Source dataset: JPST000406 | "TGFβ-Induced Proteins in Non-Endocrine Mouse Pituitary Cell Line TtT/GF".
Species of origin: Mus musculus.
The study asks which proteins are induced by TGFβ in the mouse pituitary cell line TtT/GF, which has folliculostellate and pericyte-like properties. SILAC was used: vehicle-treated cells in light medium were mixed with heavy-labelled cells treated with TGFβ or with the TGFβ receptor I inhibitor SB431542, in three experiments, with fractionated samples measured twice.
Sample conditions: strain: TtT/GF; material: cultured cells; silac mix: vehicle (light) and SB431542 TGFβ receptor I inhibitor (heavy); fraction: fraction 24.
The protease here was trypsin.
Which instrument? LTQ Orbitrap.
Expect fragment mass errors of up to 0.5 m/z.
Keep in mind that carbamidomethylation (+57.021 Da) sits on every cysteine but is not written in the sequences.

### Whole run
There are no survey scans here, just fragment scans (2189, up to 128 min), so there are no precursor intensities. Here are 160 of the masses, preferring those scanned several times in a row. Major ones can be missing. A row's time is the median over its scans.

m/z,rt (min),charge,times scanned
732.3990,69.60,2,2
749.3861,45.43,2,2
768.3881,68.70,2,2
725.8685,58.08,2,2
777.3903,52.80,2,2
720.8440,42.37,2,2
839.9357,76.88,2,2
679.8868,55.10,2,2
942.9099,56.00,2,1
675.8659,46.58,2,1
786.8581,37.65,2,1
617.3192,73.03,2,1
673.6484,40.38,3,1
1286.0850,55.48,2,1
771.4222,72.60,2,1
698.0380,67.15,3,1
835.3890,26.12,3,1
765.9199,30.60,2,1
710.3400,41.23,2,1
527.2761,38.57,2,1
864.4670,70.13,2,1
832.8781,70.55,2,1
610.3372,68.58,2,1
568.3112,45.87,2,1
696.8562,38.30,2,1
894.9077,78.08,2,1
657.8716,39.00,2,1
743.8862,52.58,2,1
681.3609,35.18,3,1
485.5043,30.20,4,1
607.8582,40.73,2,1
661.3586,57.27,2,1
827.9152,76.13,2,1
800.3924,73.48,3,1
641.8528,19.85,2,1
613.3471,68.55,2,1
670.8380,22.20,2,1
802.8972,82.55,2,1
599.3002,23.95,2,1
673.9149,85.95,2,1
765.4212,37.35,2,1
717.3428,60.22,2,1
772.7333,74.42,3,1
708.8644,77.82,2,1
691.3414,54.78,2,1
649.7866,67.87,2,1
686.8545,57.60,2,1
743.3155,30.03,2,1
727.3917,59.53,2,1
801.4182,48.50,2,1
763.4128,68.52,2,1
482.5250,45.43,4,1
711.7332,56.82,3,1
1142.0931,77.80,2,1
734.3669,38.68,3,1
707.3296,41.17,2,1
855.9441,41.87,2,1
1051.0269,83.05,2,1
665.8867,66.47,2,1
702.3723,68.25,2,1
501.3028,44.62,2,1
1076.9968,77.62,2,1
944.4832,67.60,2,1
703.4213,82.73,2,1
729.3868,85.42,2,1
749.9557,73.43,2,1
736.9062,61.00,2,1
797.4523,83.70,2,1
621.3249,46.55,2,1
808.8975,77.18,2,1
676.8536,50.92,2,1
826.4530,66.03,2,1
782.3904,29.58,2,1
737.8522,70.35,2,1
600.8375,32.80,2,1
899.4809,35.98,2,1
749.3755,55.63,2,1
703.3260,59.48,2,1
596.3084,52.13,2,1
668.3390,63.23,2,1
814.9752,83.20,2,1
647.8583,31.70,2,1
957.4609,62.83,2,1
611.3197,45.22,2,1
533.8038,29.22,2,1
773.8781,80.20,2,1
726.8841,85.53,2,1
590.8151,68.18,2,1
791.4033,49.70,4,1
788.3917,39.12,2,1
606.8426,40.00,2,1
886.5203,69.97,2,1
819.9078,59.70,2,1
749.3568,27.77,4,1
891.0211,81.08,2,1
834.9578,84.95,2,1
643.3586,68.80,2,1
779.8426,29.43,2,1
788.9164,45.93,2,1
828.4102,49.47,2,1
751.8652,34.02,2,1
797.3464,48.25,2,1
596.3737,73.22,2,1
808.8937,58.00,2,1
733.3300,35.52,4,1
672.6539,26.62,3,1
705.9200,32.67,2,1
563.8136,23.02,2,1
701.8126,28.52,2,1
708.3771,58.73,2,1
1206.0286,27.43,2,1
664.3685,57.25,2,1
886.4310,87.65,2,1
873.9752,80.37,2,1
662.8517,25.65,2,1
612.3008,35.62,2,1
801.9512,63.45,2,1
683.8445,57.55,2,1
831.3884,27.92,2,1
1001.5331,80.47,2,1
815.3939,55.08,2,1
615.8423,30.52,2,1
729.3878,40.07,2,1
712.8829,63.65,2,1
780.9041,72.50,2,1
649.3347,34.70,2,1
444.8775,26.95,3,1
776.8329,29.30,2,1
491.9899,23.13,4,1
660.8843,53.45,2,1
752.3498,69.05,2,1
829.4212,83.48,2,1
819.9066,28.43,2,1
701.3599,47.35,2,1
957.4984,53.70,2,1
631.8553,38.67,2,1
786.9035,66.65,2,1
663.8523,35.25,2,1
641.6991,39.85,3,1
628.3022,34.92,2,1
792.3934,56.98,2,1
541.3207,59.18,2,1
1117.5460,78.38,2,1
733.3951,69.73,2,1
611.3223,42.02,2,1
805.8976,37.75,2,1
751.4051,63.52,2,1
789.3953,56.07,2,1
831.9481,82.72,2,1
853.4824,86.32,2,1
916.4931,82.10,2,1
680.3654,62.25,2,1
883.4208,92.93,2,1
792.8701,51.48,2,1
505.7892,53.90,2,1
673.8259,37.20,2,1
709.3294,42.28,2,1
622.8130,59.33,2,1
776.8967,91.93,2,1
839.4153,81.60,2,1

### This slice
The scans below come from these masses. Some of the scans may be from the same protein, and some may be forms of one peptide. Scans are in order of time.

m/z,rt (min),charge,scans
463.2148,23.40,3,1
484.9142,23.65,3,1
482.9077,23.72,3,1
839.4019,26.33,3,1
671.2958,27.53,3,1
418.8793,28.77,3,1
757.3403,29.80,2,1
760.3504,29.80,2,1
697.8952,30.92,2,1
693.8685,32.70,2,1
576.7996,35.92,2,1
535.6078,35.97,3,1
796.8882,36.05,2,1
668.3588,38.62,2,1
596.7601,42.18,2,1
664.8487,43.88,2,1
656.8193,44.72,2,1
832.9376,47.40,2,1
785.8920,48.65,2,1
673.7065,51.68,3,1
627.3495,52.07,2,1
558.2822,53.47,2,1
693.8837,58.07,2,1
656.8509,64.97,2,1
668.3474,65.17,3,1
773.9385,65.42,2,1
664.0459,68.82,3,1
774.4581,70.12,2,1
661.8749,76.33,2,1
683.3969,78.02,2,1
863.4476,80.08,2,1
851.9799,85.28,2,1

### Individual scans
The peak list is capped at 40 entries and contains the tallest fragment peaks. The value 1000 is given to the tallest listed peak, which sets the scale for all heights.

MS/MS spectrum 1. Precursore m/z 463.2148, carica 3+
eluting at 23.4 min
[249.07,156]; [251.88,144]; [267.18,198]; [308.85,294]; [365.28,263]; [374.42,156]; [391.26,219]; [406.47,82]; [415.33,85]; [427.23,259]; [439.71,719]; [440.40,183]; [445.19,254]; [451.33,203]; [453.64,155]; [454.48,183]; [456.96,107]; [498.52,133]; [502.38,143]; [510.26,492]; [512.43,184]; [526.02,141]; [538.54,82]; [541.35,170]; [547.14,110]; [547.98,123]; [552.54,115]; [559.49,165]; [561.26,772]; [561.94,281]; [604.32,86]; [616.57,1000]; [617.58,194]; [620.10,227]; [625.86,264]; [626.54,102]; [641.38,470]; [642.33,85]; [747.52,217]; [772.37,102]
Leading candidate: HEAGDMMGGHAIR(+6)
P(correct): 99%
Source protein: Cathepsin B (Ctsb, P10605)
Matched peaks: 365.28 [y3+], 502.38 [y4+], 251.88 [y4++], 559.49 [y5+], 616.57 [y6+], 308.85 [y6++], 747.52 [y7+], 374.42 [y7++], 439.71 [y8++], 526.02 [y10++], 561.26 [y11++], 625.86 [y12++], 267.18 [b2+], 510.26 [b5+], 641.38 [b6+], 772.37 [b7+], 415.33 [b8++], 512.43 [b10++], 547.98 [b11++], 604.32 [b12++], 617.58 [y6+ isotope], 642.33 [b6+ isotope]

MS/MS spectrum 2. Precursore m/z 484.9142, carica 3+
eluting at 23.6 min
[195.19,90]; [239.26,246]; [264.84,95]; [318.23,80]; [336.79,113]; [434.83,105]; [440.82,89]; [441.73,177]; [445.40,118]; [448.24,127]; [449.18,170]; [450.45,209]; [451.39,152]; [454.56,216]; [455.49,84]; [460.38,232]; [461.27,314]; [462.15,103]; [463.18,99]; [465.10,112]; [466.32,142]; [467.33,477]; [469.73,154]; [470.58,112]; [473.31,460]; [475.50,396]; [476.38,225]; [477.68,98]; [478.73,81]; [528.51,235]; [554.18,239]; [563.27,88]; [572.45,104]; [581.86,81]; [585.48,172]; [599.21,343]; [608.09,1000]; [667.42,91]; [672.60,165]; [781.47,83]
Leading candidate: THAEDLNSGPLHR(+6)
P(correct): 99%
Source protein: Tyrosine-protein kinase Fer (Fer, P70451)
Matched peaks: 318.23 [y2+], 528.51 [y4+], 264.84 [y4++], 585.48 [y5+], 672.60 [y6+], 336.79 [y6++], 450.45 [y8++], 572.45 [y10++], 608.09 [y11++], 239.26 [b2+], 554.18 [b5+], 667.42 [b6+], 781.47 [b7+], 434.83 [b8++], 454.56 [b9-H2O++]

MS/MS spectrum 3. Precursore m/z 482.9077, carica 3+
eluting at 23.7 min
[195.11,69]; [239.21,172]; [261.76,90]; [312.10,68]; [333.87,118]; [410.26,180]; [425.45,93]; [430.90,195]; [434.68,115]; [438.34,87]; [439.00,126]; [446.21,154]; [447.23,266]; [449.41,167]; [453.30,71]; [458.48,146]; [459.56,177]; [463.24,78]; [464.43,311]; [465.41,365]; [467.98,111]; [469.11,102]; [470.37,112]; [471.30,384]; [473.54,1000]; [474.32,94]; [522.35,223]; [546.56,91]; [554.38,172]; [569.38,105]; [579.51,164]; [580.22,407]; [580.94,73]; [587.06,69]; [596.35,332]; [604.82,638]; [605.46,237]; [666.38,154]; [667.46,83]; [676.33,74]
Relative to scan 2, the neutral mass is about 6.02 Da lighter. Recurring here: scan 2's b2+, b5+ and b8++. Moved by the same mass, divided by the ion's charge: scan 2's y2+ to 312.10, y4+ to 522.35, y4++ to 261.76, y5+ to 579.51, y6+ to 666.38.
Leading candidate: THAEDLNSGPLHR
P(correct): 99%
Source protein: Tyrosine-protein kinase Fer (Fer, P70451)
Matched peaks: 312.10 [y2+], 425.45 [y3+], 522.35 [y4+], 261.76 [y4++], 579.51 [y5+], 666.38 [y6+], 333.87 [y6++], 447.23 [y8++], 569.38 [y10++], 604.82 [y11++], 239.21 [b2+], 554.38 [b5+], 434.68 [b8++], 463.24 [b9++]

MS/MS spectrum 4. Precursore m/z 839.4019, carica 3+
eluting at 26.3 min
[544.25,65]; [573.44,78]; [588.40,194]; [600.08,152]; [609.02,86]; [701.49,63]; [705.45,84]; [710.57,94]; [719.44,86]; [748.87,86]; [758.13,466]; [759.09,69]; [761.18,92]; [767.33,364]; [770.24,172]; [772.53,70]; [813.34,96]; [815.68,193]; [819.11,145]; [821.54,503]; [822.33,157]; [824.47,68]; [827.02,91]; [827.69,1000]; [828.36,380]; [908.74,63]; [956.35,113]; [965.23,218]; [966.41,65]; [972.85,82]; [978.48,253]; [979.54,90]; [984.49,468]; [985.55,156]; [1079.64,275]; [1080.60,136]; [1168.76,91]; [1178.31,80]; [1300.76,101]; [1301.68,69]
Leading candidate: R(+6)PGAAEPSPDGTTGHTYNQYTQR(+6)
P(correct): 99%
Source protein: Fibronectin (Fn1, P11276)
Matched peaks: 573.44 [y4+], 701.49 [y5+], 978.48 [y7+], 1079.64 [y8+], 609.02 [y9++], 767.33 [y13++], 824.47 [y14++], 965.23 [y17++], 588.40 [b6+], 772.53 [b8+], 984.49 [b10+], 1300.76 [b14+], 719.44 [b15++], 770.24 [b16++], 908.74 [b18++], 972.85 [b19++], 758.13 [y13-H2O++], 761.18 [b16-H2O++], 710.57 [b15-H2O++ or y19+++], 815.68 [y6+ or y14-H2O++], 1168.76 [b22++ or y22-H2O++], 979.54 [y7+ isotope], 985.55 [b10+ isotope], 1080.60 [y8+ isotope], 1301.68 [b14+ isotope]

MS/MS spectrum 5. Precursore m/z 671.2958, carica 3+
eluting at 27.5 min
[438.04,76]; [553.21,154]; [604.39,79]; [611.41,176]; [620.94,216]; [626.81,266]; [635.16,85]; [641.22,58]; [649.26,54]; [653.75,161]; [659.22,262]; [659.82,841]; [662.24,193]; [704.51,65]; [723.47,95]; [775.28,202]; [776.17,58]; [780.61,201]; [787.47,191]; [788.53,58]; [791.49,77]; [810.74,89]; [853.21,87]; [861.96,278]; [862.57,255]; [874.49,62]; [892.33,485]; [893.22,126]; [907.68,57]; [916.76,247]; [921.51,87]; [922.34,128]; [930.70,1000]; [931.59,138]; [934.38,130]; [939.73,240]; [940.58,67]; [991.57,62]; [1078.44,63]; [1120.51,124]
Leading candidate: CR(+6)DDSFFGETSHNYHK(+6)
P(correct): 99%
Source protein: Matrin-3 (Matr3, Q8K310)
Matched peaks: 704.51 [y5+], 791.49 [y6+], 892.33 [y7+], 1078.44 [y9+], 438.04 [b3+], 553.21 [b4+], 787.47 [b6+], 934.38 [b7+], 991.57 [b8+], 1120.51 [b9+], 611.41 [b10++], 723.47 [b12++], 780.61 [b13++], 861.96 [b14++], 930.70 [b15++], 620.94 [b15+++], 874.49 [y7-H2O+], 604.39 [y10-H2O++], 921.51 [b15-H2O++], 788.53 [b6+ isotope], 893.22 [y7+ isotope]

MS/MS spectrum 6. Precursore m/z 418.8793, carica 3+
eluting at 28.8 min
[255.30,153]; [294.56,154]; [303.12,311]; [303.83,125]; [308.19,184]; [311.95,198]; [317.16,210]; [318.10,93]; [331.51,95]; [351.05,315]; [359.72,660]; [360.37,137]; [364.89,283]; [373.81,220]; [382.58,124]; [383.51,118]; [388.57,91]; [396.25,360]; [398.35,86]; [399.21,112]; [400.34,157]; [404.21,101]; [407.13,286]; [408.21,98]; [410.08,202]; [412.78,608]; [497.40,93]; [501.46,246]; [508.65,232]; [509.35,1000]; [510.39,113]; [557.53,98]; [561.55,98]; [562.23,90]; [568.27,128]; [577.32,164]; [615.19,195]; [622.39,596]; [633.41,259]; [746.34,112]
Leading candidate: TCHSFIINEK(+6)
P(correct): 99%
Source protein: Eukaryotic translation initiation factor 3 subunit C (Eif3c, Q8R1B4)
Matched peaks: 396.25 [y3+], 509.35 [y4+], 255.30 [y4++], 622.39 [y5+], 311.95 [y5++], 497.40 [y8++], 577.32 [y9++], 399.21 [b3+], 633.41 [b5+], 317.16 [b5++], 746.34 [b6+], 373.81 [b6++], 364.89 [b6-H2O++], 510.39 [y4+ isotope]

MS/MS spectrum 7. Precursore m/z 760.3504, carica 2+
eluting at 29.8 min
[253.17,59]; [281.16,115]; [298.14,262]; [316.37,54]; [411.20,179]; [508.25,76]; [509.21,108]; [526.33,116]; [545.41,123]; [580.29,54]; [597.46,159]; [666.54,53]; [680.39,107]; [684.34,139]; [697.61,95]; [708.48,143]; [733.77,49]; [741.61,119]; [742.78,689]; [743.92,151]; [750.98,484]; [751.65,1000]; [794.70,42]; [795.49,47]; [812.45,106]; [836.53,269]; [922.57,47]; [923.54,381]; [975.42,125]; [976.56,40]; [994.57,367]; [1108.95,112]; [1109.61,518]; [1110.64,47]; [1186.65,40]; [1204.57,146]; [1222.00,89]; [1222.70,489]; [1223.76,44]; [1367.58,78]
Leading candidate: CHLDASGAYTQYK(+6)
P(correct): 99%
Source protein: Integrin beta-4 (Itgb4, A2A863)
Matched peaks: 316.37 [y2+], 545.41 [y4+], 708.48 [y5+], 836.53 [y7+], 923.54 [y8+], 994.57 [y9+], 1109.61 [y10+], 1222.70 [y11+], 680.39 [y12++], 298.14 [b2+], 411.20 [b3+], 526.33 [b4+], 597.46 [b5+], 684.34 [b6+], 812.45 [b8+], 975.42 [b9+], 1204.57 [b11+], 1367.58 [b12+], 281.16 [b2-NH3+], 508.25 [b4-H2O+], 580.29 [b5-NH3+], 666.54 [b6-H2O+], 795.49 [b8-NH3+], 1186.65 [b11-H2O+], 751.65 [p-H2O++], 1110.64 [y10+ isotope], 1223.76 [y11+ isotope]

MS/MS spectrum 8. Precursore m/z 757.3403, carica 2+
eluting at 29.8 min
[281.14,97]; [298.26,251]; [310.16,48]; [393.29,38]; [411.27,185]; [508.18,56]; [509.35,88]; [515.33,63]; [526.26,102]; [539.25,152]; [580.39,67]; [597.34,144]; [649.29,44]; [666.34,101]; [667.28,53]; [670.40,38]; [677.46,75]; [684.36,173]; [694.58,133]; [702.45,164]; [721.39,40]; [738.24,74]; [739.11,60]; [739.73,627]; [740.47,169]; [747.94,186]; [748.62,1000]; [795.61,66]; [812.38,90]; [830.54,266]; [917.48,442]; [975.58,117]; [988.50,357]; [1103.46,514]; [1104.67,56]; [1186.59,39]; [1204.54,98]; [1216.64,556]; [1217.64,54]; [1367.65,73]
Relative to scan 7, this peptide measures about 6.02 Da lighter. Recurring here: that scan's b3+, b4+, b5+, b6+, b8+, b9+, b11+ and b12+. Moved by the same mass: that scan's y2+ to 310.16, y4+ to 539.25, y5+ to 702.45, y7+ to 830.54, y8+ to 917.48.
Leading candidate: CHLDASGAYTQYK
P(correct): 99%
Source protein: Integrin beta-4 (Itgb4, A2A863)
Matched peaks: 310.16 [y2+], 539.25 [y4+], 702.45 [y5+], 830.54 [y7+], 917.48 [y8+], 988.50 [y9+], 1103.46 [y10+], 1216.64 [y11+], 677.46 [y12++], 298.26 [b2+], 411.27 [b3+], 526.26 [b4+], 597.34 [b5+], 684.36 [b6+], 812.38 [b8+], 975.58 [b9+], 1204.54 [b11+], 1367.65 [b12+], 281.14 [b2-NH3+], 393.29 [b3-H2O+], 508.18 [b4-H2O+], 666.34 [b6-H2O+], 1186.59 [b11-H2O+], 748.62 [p-H2O++], 667.28 [b6-H2O+ isotope], 1217.64 [y11+ isotope]

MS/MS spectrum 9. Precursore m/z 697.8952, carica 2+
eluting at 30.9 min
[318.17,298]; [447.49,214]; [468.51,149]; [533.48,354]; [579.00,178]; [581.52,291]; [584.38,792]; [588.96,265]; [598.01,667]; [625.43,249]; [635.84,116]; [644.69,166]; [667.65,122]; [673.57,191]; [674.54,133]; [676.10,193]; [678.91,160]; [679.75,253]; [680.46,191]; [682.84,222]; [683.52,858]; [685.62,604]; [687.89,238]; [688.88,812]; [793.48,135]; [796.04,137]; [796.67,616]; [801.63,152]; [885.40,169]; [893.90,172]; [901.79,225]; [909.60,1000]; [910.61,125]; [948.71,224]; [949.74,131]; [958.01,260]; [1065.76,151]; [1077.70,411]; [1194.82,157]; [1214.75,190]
Leading candidate: TVEGVLIVHEHR(+6)
P(correct): 99%
Source protein: Cleavage and polyadenylation specificity factor subunit 5 (Nudt21, Q9CQF3)
Matched peaks: 318.17 [y2+], 584.38 [y4+], 683.52 [y5+], 796.67 [y6+], 909.60 [y7+], 1065.76 [y9+], 533.48 [y9++], 1194.82 [y10+], 598.01 [y10++], 948.71 [b9+], 1077.70 [b10+], 1214.75 [b11+], 588.96 [y10-H2O++], 581.52 [b6-H2O+], 688.88 [p-H2O++], 910.61 [y7+ isotope], 949.74 [b9+ isotope]

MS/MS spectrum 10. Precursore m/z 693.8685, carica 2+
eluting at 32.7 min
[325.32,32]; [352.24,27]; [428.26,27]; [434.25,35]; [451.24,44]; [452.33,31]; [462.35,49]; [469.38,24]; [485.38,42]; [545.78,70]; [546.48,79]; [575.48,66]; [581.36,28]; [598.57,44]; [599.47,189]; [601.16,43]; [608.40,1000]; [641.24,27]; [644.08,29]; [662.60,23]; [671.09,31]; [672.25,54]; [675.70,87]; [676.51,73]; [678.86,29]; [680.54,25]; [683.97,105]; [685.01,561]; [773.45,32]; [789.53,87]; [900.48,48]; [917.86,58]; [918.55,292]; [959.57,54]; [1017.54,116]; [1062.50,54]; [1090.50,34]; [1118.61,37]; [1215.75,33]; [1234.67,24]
Leading candidate: GNPTVEVDLHTAK(+6)
P(correct): 99%
Source protein: Beta-enolase (Eno3, P21550)
Matched peaks: 325.32 [y3+], 462.35 [y4+], 575.48 [y5+], 789.53 [y7+], 918.55 [y8+], 1017.54 [y9+], 1118.61 [y10+], 1215.75 [y11+], 608.40 [y11++], 469.38 [b5+], 1062.50 [b10+], 1234.67 [b12+], 900.48 [y8-H2O+], 599.47 [y11-H2O++], 352.24 [b4-H2O+], 451.24 [b5-H2O+], 581.36 [b6-NH3+], 685.01 [p-H2O++]

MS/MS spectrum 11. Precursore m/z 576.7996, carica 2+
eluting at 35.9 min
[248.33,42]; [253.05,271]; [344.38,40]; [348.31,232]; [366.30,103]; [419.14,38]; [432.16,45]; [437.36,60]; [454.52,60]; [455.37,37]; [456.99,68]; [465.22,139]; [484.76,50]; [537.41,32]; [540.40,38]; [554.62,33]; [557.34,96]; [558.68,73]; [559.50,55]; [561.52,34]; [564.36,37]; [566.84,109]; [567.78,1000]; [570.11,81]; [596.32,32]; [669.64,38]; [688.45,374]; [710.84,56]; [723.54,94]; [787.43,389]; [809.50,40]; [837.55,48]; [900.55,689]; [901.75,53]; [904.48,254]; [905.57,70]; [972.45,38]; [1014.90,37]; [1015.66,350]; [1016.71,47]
Leading candidate: HDLVMNVYR(+6)
P(correct): 99%
Source protein: Fatty acid synthase (Fasn, P19096)
Matched peaks: 344.38 [y2+], 557.34 [y4+], 688.45 [y5+], 787.43 [y6+], 900.55 [y7+], 1015.66 [y8+], 253.05 [b2+], 366.30 [b3+], 465.22 [b4+], 596.32 [b5+], 809.50 [b7+], 972.45 [b8+], 540.40 [y4-NH3+], 348.31 [b3-H2O+], 437.36 [a4+], 567.78 [p-H2O++], 901.75 [y7+ isotope], 1016.71 [y8+ isotope]

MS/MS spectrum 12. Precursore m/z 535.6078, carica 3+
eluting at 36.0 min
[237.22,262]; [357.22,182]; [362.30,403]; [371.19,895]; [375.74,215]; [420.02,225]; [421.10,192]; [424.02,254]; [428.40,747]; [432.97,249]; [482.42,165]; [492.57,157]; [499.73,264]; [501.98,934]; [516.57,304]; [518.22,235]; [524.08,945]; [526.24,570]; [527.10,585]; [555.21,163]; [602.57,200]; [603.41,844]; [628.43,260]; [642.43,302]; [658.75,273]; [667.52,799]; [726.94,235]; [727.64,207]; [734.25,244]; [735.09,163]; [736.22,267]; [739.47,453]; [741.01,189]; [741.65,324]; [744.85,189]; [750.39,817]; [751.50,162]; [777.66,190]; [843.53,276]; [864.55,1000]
Leading candidate: K(+6)HPDASVNFSEFSK(+6)
P(correct): 99%
Source protein: High mobility group protein B1 (Hmgb1, P63158)
Matched peaks: 516.57 [y4+], 603.41 [y5+], 750.39 [y6+], 864.55 [y7+], 432.97 [y7++], 482.42 [y8++], 526.24 [y9++], 667.52 [y12++], 736.22 [y13++], 555.21 [b5+], 642.43 [b6+], 741.65 [b7+], 371.19 [b7++], 428.40 [b8++], 501.98 [b9++], 424.02 [y7-H2O++], 726.94 [b13++ or y13-H2O++], 751.50 [y6+ isotope]

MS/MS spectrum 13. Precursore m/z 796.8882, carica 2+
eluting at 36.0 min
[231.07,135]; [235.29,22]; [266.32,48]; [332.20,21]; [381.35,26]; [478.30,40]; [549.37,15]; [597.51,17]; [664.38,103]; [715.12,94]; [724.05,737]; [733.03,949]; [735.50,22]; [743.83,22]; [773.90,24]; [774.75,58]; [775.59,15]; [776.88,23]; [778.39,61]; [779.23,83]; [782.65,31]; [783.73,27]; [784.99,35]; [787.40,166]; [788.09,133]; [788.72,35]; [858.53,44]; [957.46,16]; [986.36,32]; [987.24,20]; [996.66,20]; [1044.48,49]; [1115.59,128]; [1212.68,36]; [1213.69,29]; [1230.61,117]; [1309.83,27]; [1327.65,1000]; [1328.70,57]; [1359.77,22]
Leading candidate: KHPDASVNFSEFSK
P(correct): 99%
Source protein: High mobility group protein B1 (Hmgb1, P63158)
Matched peaks: 381.35 [y3+], 858.53 [y7+], 1044.48 [y9+], 1115.59 [y10+], 1230.61 [y11+], 1327.65 [y12+], 664.38 [y12++], 733.03 [y13++], 266.32 [b2+], 478.30 [b4+], 549.37 [b5+], 735.50 [b7+], 996.66 [b9+], 1359.77 [b12+], 715.12 [b13-H2O++], 724.05 [b13++ or y13-H2O++], 787.40 [p-H2O++], 1328.70 [y12+ isotope]

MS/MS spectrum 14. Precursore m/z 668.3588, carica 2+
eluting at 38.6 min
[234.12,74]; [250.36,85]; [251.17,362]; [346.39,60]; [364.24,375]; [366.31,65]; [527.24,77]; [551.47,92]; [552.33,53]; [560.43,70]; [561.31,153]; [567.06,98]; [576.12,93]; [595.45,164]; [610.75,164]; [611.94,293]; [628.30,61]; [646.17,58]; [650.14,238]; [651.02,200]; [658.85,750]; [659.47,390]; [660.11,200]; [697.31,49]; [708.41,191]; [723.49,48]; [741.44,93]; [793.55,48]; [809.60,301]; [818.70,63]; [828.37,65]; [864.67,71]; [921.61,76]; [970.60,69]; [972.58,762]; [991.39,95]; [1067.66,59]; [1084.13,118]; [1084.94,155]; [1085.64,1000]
Leading candidate: IHLYTLNDNAR(+6)
P(correct): 99%
Source protein: Fibronectin (Fn1, P11276)
Matched peaks: 366.31 [y3+], 595.45 [y5+], 708.41 [y6+], 809.60 [y7+], 972.58 [y8+], 1085.64 [y9+], 611.94 [y10++], 251.17 [b2+], 364.24 [b3+], 527.24 [b4+], 628.30 [b5+], 741.44 [b6+], 970.60 [b8+], 346.39 [b3-H2O+], 723.49 [b6-H2O+], 659.47 [p-H2O++]

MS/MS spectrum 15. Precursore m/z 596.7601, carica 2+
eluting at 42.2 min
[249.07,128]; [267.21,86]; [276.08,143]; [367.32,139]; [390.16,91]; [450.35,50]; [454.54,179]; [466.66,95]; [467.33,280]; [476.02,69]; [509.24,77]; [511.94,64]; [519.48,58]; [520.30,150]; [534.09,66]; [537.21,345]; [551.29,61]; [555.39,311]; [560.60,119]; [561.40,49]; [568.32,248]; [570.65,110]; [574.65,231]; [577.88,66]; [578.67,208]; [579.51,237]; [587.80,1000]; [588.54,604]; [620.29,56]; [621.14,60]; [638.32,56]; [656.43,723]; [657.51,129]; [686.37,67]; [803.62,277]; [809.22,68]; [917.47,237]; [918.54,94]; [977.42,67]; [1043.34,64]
Leading candidate: CDNFTTSWR(+6)
P(correct): 99%
Source protein: Plectin (Plec, Q9QXS1)
Matched peaks: 367.32 [y2+], 555.39 [y4+], 656.43 [y5+], 803.62 [y6+], 917.47 [y7+], 276.08 [b2+], 390.16 [b3+], 537.21 [b4+], 638.32 [b5+], 450.35 [y7-H2O++], 520.30 [b4-NH3+], 620.29 [b5-H2O+], 621.14 [b5-NH3+], 809.22 [b7-NH3+], 509.24 [a4+], 587.80 [p-H2O++], 657.51 [y5+ isotope], 918.54 [y7+ isotope]

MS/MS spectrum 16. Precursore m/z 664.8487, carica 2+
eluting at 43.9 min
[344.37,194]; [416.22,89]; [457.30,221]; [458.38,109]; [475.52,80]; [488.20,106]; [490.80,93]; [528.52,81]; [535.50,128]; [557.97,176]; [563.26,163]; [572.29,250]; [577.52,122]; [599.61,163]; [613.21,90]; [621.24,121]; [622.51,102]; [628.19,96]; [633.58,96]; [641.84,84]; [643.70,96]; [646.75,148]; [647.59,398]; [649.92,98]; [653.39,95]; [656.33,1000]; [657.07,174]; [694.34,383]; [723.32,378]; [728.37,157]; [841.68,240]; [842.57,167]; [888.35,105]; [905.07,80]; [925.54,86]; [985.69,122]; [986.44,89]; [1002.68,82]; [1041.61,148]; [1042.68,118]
Leading candidate: DATSLNQAALYR(+6)
P(correct): 99%
Source protein: Peroxisomal multifunctional enzyme type 2 (Hsd17b4, P51660)
Matched peaks: 344.37 [y2+], 457.30 [y3+], 528.52 [y4+], 599.61 [y5+], 841.68 [y7+], 1041.61 [y9+], 488.20 [b5+], 985.69 [b10+], 656.33 [p-H2O++], 842.57 [y7+ isotope], 1042.68 [y9+ isotope]

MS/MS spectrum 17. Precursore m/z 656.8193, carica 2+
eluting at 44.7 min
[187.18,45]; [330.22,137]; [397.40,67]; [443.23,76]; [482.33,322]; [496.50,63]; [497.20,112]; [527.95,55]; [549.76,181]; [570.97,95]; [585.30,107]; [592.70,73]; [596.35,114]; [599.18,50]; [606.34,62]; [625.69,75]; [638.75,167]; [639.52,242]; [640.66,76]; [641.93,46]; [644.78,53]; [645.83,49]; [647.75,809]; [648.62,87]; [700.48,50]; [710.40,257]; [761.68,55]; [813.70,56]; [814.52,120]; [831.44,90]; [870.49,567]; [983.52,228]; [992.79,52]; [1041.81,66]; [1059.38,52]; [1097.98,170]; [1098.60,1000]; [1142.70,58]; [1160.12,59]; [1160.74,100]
Leading candidate: TIDLCNNPMTK(+6)
P(correct): 99%
Source protein: UDP-glucose:glycoprotein glucosyltransferase 1 (Uggt1, Q6P5E4)
Matched peaks: 482.33 [y4+], 596.35 [y5+], 710.40 [y6+], 870.49 [y7+], 983.52 [y8+], 1098.60 [y9+], 549.76 [y9++], 606.34 [y10++], 330.22 [b3+], 443.23 [b4+], 831.44 [b7+], 1059.38 [b9+], 1160.74 [b10+], 585.30 [b5-H2O+], 700.48 [b6-NH3+], 814.52 [b7-NH3+], 187.18 [a2+], 647.75 [p-H2O++]

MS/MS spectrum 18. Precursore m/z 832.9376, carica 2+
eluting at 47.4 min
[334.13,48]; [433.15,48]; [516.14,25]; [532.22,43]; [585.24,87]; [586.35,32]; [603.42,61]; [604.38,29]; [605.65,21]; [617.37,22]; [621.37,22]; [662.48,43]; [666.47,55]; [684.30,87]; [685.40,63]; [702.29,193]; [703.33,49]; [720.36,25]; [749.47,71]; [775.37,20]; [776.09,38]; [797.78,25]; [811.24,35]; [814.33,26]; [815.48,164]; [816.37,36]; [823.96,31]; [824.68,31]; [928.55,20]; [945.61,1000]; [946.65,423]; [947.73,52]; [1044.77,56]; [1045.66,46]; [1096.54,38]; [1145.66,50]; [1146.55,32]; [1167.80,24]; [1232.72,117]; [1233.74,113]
Leading candidate: DFAVSTVPVSGSSHLR(+6)
P(correct): 99%
Source protein: Putative hydrolase DDAH2 (Ddah2, Q99LD8)
Matched peaks: 662.48 [y6+], 749.47 [y7+], 945.61 [y9+], 1044.77 [y10+], 1145.66 [y11+], 1232.72 [y12+], 666.47 [y13++], 334.13 [b3+], 433.15 [b4+], 621.37 [b6+], 720.36 [b7+], 928.55 [y9-NH3+], 603.42 [b6-H2O+], 702.29 [y14++ or b7-H2O+], 823.96 [p-H2O++], 604.38 [b6-H2O+ isotope], 946.65 [y9+ isotope], 1045.66 [y10+ isotope], 1146.55 [y11+ isotope], 1233.74 [y12+ isotope]

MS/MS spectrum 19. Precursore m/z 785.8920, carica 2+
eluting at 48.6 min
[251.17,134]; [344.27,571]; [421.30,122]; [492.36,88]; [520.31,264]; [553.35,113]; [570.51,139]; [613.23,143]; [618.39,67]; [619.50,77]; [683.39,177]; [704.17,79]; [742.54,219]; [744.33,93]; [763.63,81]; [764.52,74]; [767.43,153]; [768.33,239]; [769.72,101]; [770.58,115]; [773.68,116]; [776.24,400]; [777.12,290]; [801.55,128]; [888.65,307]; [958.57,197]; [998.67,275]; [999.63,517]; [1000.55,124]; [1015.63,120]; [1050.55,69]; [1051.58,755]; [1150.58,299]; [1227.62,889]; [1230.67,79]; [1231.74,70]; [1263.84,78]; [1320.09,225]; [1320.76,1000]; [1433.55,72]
Leading candidate: HIGLVYSGMGPDYR(+6)
P(correct): 99%
Source protein: Proteasome subunit alpha type-2 (Psma2, P49722)
Matched peaks: 344.27 [y2+], 613.23 [y5+], 744.33 [y6+], 801.55 [y7+], 888.65 [y8+], 1051.58 [y9+], 1150.58 [y10+], 1263.84 [y11+], 1320.76 [y12+], 1433.55 [y13+], 251.17 [b2+], 421.30 [b4+], 520.31 [b5+], 683.39 [b6+], 770.58 [b7+], 958.57 [b9+], 1015.63 [b10+], 1227.62 [b12+], 492.36 [a5+], 742.54 [a7+]

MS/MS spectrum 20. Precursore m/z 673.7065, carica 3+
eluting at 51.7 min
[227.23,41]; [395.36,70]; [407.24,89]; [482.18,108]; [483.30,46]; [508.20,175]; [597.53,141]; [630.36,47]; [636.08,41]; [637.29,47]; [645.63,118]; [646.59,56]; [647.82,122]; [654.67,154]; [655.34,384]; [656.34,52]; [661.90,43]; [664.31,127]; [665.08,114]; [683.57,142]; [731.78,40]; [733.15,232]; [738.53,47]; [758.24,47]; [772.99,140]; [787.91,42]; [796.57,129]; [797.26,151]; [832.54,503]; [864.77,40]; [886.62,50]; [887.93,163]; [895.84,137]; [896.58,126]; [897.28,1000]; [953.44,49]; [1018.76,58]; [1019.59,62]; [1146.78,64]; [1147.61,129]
Leading candidate: LLEAQVATGGIIDPVHSHR(+6)
P(correct): 99%
Source protein: Plectin (Plec, Q9QXS1)
Matched peaks: 738.53 [y6+], 597.53 [y11++], 647.82 [y12++], 683.57 [y13++], 733.15 [y14++], 797.26 [y15++], 832.54 [y16++], 897.28 [y17++], 953.44 [y18++], 227.23 [b2+], 787.91 [y15-H2O++], 887.93 [y17-H2O++], 637.29 [b6-NH3+]

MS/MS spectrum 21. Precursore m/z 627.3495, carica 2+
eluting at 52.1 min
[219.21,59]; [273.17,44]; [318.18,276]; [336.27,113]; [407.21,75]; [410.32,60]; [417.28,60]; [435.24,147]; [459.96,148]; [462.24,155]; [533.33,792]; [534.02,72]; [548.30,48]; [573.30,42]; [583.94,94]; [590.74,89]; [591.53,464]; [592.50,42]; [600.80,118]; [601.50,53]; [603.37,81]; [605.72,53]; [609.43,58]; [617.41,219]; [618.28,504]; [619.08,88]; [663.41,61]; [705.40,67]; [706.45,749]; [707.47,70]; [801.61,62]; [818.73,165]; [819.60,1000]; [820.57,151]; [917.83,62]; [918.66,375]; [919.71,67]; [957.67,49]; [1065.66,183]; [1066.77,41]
Leading candidate: STFVLDEFK(+6)R(+6)
P(correct): 99%
Source protein: Elongation factor 1-gamma (Eef1g, Q9D8N0)
Matched peaks: 462.24 [y3+], 591.53 [y4+], 706.45 [y5+], 819.60 [y6+], 410.32 [y6++], 918.66 [y7+], 459.96 [y7++], 1065.66 [y8+], 533.33 [y8++], 583.94 [y9++], 336.27 [b3+], 435.24 [b4+], 548.30 [b5+], 663.41 [b6+], 801.61 [y6-H2O+], 318.18 [b3-H2O+], 417.28 [b4-H2O+], 407.21 [a4+], 618.28 [p-H2O++], 592.50 [y4+ isotope], 707.47 [y5+ isotope], 820.57 [y6+ isotope], 919.71 [y7+ isotope], 1066.77 [y8+ isotope]

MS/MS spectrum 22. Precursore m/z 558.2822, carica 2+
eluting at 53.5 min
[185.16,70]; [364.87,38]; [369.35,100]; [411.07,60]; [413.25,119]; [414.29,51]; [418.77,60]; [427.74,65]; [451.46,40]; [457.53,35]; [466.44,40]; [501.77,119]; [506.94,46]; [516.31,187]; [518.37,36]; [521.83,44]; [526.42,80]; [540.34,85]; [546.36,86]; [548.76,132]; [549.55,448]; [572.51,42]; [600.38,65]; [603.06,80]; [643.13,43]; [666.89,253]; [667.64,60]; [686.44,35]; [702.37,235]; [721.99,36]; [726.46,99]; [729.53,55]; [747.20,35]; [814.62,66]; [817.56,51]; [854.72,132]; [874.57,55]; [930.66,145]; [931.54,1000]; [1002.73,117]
Leading candidate: LAGGDWFTSR(+6)
P(correct): 99%
Source protein: Serine/threonine-protein phosphatase 2A 65 kDa regulatory subunit A alpha isoform (Ppp2r1a, Q76MZ3)
Matched peaks: 369.35 [y3+], 516.31 [y4+], 702.37 [y5+], 817.56 [y6+], 874.57 [y7+], 931.54 [y8+], 466.44 [y8++], 1002.73 [y9+], 501.77 [y9++], 185.16 [b2+], 600.38 [b6+], 729.53 [b7-H2O+], 549.55 [p-H2O++]

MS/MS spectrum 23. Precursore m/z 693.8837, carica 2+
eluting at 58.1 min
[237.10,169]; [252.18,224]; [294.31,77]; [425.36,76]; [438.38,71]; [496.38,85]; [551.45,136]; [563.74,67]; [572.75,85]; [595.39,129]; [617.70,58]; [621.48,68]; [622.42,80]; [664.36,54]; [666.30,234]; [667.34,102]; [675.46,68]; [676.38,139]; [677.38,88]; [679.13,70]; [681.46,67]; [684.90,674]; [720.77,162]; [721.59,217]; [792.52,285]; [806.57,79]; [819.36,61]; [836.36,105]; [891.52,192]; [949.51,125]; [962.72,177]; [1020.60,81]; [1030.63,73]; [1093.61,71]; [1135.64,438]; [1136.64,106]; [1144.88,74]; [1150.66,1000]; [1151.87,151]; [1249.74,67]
Leading candidate: HVGMAVAGLLADAR(+6)
P(correct): 99%
Source protein: Proteasome subunit alpha type-3 (Psma3, O70435)
Matched peaks: 252.18 [y2+], 438.38 [y4+], 551.45 [y5+], 664.36 [y6+], 721.59 [y7+], 792.52 [y8+], 891.52 [y9+], 962.72 [y10+], 1093.61 [y11+], 1150.66 [y12+], 1249.74 [y13+], 237.10 [b2+], 294.31 [b3+], 425.36 [b4+], 496.38 [b5+], 595.39 [b6+], 666.30 [b7+], 836.36 [b9+], 949.51 [b10+], 1020.60 [b11+], 1135.64 [b12+], 819.36 [b9-NH3+], 684.90 [p-H2O++], 667.34 [b7+ isotope], 1136.64 [b12+ isotope]

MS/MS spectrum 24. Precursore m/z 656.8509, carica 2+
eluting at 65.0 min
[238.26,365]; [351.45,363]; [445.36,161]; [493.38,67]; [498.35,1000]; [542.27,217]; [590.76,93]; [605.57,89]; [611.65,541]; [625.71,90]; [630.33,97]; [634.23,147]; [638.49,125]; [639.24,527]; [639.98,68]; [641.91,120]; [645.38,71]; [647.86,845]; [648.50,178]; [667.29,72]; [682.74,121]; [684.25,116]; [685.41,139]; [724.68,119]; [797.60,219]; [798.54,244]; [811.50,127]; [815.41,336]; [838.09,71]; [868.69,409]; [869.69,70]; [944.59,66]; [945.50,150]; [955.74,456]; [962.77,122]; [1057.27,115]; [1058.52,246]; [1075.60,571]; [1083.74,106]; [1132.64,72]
Leading candidate: DNQSGSLLFIGR(+6)
P(correct): 99%
Source protein: Serpin H1 (Serpinh1, P19324)
Matched peaks: 238.26 [y2+], 351.45 [y3+], 498.35 [y4+], 611.65 [y5+], 724.68 [y6+], 811.50 [y7+], 868.69 [y8+], 955.74 [y9+], 1083.74 [y10+], 445.36 [b4+], 815.41 [b8+], 962.77 [b9+], 1075.60 [b10+], 1132.64 [b11+], 685.41 [b7-NH3+], 797.60 [b8-H2O+], 798.54 [b8-NH3+], 944.59 [b9-H2O+], 945.50 [b9-NH3+], 1058.52 [b10-NH3+], 647.86 [p-H2O++], 869.69 [y8+ isotope]

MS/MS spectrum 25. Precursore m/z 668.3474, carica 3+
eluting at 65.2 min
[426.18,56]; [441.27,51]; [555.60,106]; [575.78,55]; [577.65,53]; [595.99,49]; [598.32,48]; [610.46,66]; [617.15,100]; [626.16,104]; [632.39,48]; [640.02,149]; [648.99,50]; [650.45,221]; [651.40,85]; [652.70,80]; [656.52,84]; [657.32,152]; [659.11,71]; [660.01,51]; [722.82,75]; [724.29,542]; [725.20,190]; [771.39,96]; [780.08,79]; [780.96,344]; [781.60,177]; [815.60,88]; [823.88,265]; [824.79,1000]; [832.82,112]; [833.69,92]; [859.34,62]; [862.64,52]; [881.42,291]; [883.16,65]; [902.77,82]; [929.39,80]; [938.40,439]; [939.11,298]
Leading candidate: GADLSLVDSLGHNALHYSK(+6)
P(correct): 50%
Next best: none of these (50%)
Source protein: Ankycorbin (Rai14, Q9EP71), if the peptide is right
Matched peaks: 724.29 [y6+], 617.15 [y11++], 823.88 [y15++], 938.40 [y17++], 656.52 [b7+], 771.39 [b8+], 426.18 [b5-H2O+], 725.20 [y6+ isotope]

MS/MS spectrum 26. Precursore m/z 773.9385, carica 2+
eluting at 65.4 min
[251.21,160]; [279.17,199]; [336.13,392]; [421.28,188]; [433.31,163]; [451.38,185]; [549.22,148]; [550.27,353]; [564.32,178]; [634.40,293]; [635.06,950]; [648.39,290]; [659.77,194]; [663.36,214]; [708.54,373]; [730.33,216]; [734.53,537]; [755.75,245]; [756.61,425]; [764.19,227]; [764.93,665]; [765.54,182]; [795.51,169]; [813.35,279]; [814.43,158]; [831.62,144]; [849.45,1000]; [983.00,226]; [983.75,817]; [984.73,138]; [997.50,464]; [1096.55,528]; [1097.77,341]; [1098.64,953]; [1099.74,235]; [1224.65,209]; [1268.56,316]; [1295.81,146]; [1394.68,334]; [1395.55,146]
Leading candidate: MFGIDK(+6)DAIVQAVK(+6)
P(correct): 99%
Source protein: Transketolase (Tkt, P40142)
Matched peaks: 451.38 [y4+], 550.27 [y5+], 663.36 [y6+], 734.53 [y7+], 849.45 [y8+], 983.75 [y9+], 1098.64 [y10+], 1268.56 [y12+], 635.06 [y12++], 708.54 [y13++], 279.17 [b2+], 336.13 [b3+], 564.32 [b5+], 813.35 [b7+], 997.50 [b9+], 1096.55 [b10+], 1224.65 [b11+], 648.39 [b12++], 1394.68 [b13+], 433.31 [y4-H2O+], 251.21 [a2+], 421.28 [a4+], 764.93 [p-H2O++], 814.43 [b7+ isotope], 984.73 [y9+ isotope], 1099.74 [y10+ isotope], 1395.55 [b13+ isotope]

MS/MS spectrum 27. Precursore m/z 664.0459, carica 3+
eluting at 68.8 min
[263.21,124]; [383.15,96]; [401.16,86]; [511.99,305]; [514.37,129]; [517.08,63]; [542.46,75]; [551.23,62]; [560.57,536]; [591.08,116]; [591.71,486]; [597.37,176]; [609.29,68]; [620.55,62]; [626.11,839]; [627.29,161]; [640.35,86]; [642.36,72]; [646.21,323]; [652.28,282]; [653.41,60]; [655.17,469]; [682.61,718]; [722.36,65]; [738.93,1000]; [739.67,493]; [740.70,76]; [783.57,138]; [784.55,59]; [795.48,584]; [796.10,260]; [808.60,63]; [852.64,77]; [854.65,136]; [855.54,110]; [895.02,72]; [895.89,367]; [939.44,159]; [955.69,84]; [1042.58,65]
Leading candidate: LSSLIILMPHHVEPLER(+6)
P(correct): 99%
Source protein: Serpin H1 (Serpinh1, P19324)
Matched peaks: 511.99 [y8++], 560.57 [y9++], 626.11 [y10++], 682.61 [y11++], 738.93 [y12++], 795.48 [y13++], 895.89 [y15++], 597.37 [y15+++], 939.44 [y16++], 401.16 [b4+], 514.37 [b5+], 551.23 [y9-H2O++], 383.15 [b4-H2O+], 609.29 [b6-H2O+], 722.36 [b7-H2O+]

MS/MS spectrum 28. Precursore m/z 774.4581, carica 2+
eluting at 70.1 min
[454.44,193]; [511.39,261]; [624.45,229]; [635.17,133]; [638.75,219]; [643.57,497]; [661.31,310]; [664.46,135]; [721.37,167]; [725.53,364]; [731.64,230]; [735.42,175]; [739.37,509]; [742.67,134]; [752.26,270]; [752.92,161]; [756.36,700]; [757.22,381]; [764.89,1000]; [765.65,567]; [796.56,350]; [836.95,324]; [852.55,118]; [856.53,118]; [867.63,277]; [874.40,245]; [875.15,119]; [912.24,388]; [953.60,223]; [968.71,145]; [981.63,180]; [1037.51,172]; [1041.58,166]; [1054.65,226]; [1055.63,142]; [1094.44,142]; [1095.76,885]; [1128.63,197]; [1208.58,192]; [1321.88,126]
Leading candidate: LLLINNAATLGDVSK(+6)
P(correct): 99%
Source protein: Sepiapterin reductase (Spr, Q64105)
Matched peaks: 454.44 [y4+], 511.39 [y5+], 624.45 [y6+], 725.53 [y7+], 796.56 [y8+], 867.63 [y9+], 981.63 [y10+], 1095.76 [y11+], 1321.88 [y13+], 661.31 [y13++], 664.46 [b6-NH3+]

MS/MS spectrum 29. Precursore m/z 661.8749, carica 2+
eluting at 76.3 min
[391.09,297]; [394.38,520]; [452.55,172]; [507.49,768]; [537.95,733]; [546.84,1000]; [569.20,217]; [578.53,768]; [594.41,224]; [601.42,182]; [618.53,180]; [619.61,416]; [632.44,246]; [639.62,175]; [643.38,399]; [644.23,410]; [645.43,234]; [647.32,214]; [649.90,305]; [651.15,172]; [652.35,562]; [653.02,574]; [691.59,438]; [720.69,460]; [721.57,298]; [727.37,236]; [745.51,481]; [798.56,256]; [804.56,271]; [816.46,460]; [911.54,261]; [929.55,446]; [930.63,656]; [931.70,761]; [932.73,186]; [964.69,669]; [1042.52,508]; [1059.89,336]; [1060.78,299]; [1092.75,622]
Leading candidate: TEQCLLALLQK(+6)
P(correct): 99%
Source protein: Tyrosine-protein kinase BAZ1B (Baz1b, Q9Z277)
Matched peaks: 394.38 [y3+], 507.49 [y4+], 578.53 [y5+], 691.59 [y6+], 804.56 [y7+], 964.69 [y8+], 1092.75 [y9+], 546.84 [y9++], 632.44 [b5+], 745.51 [b6+], 816.46 [b7+], 929.55 [b8+], 1042.52 [b9+], 727.37 [b6-H2O+], 798.56 [b7-H2O+], 911.54 [b8-H2O+], 653.02 [p-H2O++]

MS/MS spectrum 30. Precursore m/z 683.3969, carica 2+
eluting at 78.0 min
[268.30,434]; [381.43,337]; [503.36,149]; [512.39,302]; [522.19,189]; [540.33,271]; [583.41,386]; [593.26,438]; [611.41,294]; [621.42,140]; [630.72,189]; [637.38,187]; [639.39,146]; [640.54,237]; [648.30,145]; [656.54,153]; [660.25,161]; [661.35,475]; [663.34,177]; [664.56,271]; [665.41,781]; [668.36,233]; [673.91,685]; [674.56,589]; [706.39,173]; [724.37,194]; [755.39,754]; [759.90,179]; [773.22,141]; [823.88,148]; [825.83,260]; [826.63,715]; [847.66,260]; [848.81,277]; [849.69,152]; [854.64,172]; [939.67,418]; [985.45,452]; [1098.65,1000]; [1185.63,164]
Leading candidate: TVLLLADQMISR(+6)
P(correct): 99%
Source protein: Casein kinase I isoform delta (Csnk1d, Q9DC28) (or a close relative)
Matched peaks: 268.30 [y2+], 381.43 [y3+], 512.39 [y4+], 640.54 [y5+], 755.39 [y6+], 826.63 [y7+], 939.67 [y8+], 583.41 [y10++], 540.33 [b5+], 611.41 [b6+], 854.64 [b8+], 985.45 [b9+], 1098.65 [b10+], 1185.63 [b11+], 673.91 [p-H2O++]

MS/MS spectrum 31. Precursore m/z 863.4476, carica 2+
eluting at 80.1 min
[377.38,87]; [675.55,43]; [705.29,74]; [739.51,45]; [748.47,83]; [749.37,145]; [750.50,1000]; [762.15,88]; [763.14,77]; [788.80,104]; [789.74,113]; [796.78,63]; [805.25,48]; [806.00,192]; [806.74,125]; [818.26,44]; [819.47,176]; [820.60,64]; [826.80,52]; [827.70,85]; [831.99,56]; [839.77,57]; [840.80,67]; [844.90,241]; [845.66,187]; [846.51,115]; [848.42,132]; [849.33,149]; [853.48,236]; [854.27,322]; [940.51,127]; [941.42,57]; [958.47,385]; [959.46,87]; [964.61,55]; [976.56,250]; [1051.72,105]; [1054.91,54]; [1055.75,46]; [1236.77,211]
Leading candidate: NDFIGQSTIPWNSLK(+6)
P(correct): 99%
Source protein: 1-phosphatidylinositol 4,5-bisphosphate phosphodiesterase delta-1 (Plcd1, Q8R3B1)
Matched peaks: 750.50 [y6+], 964.61 [y8+], 1051.72 [y9+], 1236.77 [y11+], 806.74 [y14++], 377.38 [b3+], 976.56 [b9+], 958.47 [b9-H2O+], 854.27 [p-H2O++], 959.46 [b9-H2O+ isotope]

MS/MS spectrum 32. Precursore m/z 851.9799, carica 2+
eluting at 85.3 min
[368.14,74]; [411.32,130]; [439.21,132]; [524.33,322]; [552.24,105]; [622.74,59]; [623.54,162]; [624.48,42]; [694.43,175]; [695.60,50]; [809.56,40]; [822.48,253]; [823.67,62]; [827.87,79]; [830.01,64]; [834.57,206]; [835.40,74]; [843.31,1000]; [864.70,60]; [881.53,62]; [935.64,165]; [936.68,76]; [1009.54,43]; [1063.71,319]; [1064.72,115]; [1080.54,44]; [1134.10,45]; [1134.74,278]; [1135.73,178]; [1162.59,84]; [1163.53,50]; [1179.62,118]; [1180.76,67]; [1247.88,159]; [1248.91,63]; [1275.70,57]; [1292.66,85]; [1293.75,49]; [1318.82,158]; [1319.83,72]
Leading candidate: QGQAALAQLQAVLTER(+6)
P(correct): 99%
Source protein: Tubulin-specific chaperone C (Tbcc, Q8VCN9)
Matched peaks: 411.32 [y3+], 524.33 [y4+], 623.54 [y5+], 694.43 [y6+], 822.48 [y7+], 935.64 [y8+], 1063.71 [y9+], 1134.74 [y10+], 1247.88 [y11+], 1318.82 [y12+], 881.53 [b9+], 1009.54 [b10+], 1080.54 [b11+], 1179.62 [b12+], 1292.66 [b13+], 368.14 [b4-NH3+], 439.21 [b5-NH3+], 552.24 [b6-NH3+], 1162.59 [b12-NH3+], 1275.70 [b13-NH3+], 843.31 [p-H2O++], 823.67 [y7+ isotope], 936.68 [y8+ isotope], 1064.72 [y9+ isotope], 1135.73 [y10+ isotope], 1163.53 [b12-NH3+ isotope], 1180.76 [b12+ isotope], 1248.91 [y11+ isotope], 1293.75 [b13+ isotope], 1319.83 [y12+ isotope]

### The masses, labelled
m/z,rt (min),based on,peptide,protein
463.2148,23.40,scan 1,HEAGDMMGGHAIR(+6),Ctsb
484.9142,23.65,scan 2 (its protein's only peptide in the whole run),THAEDLNSGPLHR(+6),Fer (rests on one peptide)
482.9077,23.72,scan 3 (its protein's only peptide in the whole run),THAEDLNSGPLHR,Fer (rests on one peptide)
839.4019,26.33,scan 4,R(+6)PGAAEPSPDGTTGHTYNQYTQR(+6),Fn1
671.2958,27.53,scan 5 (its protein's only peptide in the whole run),CR(+6)DDSFFGETSHNYHK(+6),Matr3 (rests on one peptide)
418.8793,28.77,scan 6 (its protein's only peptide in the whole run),TCHSFIINEK(+6),Eif3c (rests on one peptide)
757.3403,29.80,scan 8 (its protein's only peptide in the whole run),CHLDASGAYTQYK,Itgb4 (rests on one peptide)
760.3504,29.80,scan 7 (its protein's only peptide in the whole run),CHLDASGAYTQYK(+6),Itgb4 (rests on one peptide)
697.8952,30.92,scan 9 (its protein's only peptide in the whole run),TVEGVLIVHEHR(+6),Nudt21 (rests on one peptide)
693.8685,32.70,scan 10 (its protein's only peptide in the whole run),GNPTVEVDLHTAK(+6),Eno3 (rests on one peptide)
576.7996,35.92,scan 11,HDLVMNVYR(+6),Fasn
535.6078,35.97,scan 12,K(+6)HPDASVNFSEFSK(+6),Hmgb1
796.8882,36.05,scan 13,KHPDASVNFSEFSK,Hmgb1
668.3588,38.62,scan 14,IHLYTLNDNAR(+6),Fn1
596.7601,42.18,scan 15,CDNFTTSWR(+6),Plec
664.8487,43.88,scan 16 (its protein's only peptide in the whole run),DATSLNQAALYR(+6),Hsd17b4 (rests on one peptide)
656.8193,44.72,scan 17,TIDLCNNPMTK(+6),Uggt1
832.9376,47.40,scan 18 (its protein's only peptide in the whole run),DFAVSTVPVSGSSHLR(+6),Ddah2 (rests on one peptide)
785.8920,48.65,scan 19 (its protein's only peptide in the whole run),HIGLVYSGMGPDYR(+6),Psma2 (rests on one peptide)
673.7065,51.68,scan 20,LLEAQVATGGIIDPVHSHR(+6),Plec
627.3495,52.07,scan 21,STFVLDEFK(+6)R(+6),Eef1g
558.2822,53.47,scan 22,LAGGDWFTSR(+6),Ppp2r1a
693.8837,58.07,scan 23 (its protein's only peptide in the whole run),HVGMAVAGLLADAR(+6),Psma3 (rests on one peptide)
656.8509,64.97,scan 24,DNQSGSLLFIGR(+6),Serpinh1
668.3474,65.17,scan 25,GADLSLVDSLGHNALHYSK(+6) (uncertain),"Rai14, if the peptide is right"
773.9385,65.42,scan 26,MFGIDK(+6)DAIVQAVK(+6),Tkt
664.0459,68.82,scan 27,LSSLIILMPHHVEPLER(+6),Serpinh1
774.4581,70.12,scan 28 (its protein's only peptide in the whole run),LLLINNAATLGDVSK(+6),Spr (rests on one peptide)
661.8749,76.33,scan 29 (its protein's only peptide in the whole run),TEQCLLALLQK(+6),Baz1b (rests on one peptide)
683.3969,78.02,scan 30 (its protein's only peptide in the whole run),TVLLLADQMISR(+6),Csnk1d (or a close relative) (rests on one peptide)
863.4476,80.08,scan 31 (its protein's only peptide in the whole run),NDFIGQSTIPWNSLK(+6),Plcd1 (rests on one peptide)
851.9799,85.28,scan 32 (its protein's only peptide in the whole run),QGQAALAQLQAVLTER(+6),Tbcc (rests on one peptide)

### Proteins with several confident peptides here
- Scans 4 and 14: 2 peptides of Fibronectin (Fn1, P11276). These scans cover residues 1971-1981 and 2425-2447 of its 2477 residues.
- Scans 15 and 20: 2 peptides of Plectin (Plec, Q9QXS1). These scans cover residues 328-336 and 3608-3626 of its 4691 residues.
- Scans 24 and 27: 2 peptides of Serpin H1 (Serpinh1, P19324). These scans cover residues 263-279 and 393-404 of its 417 residues.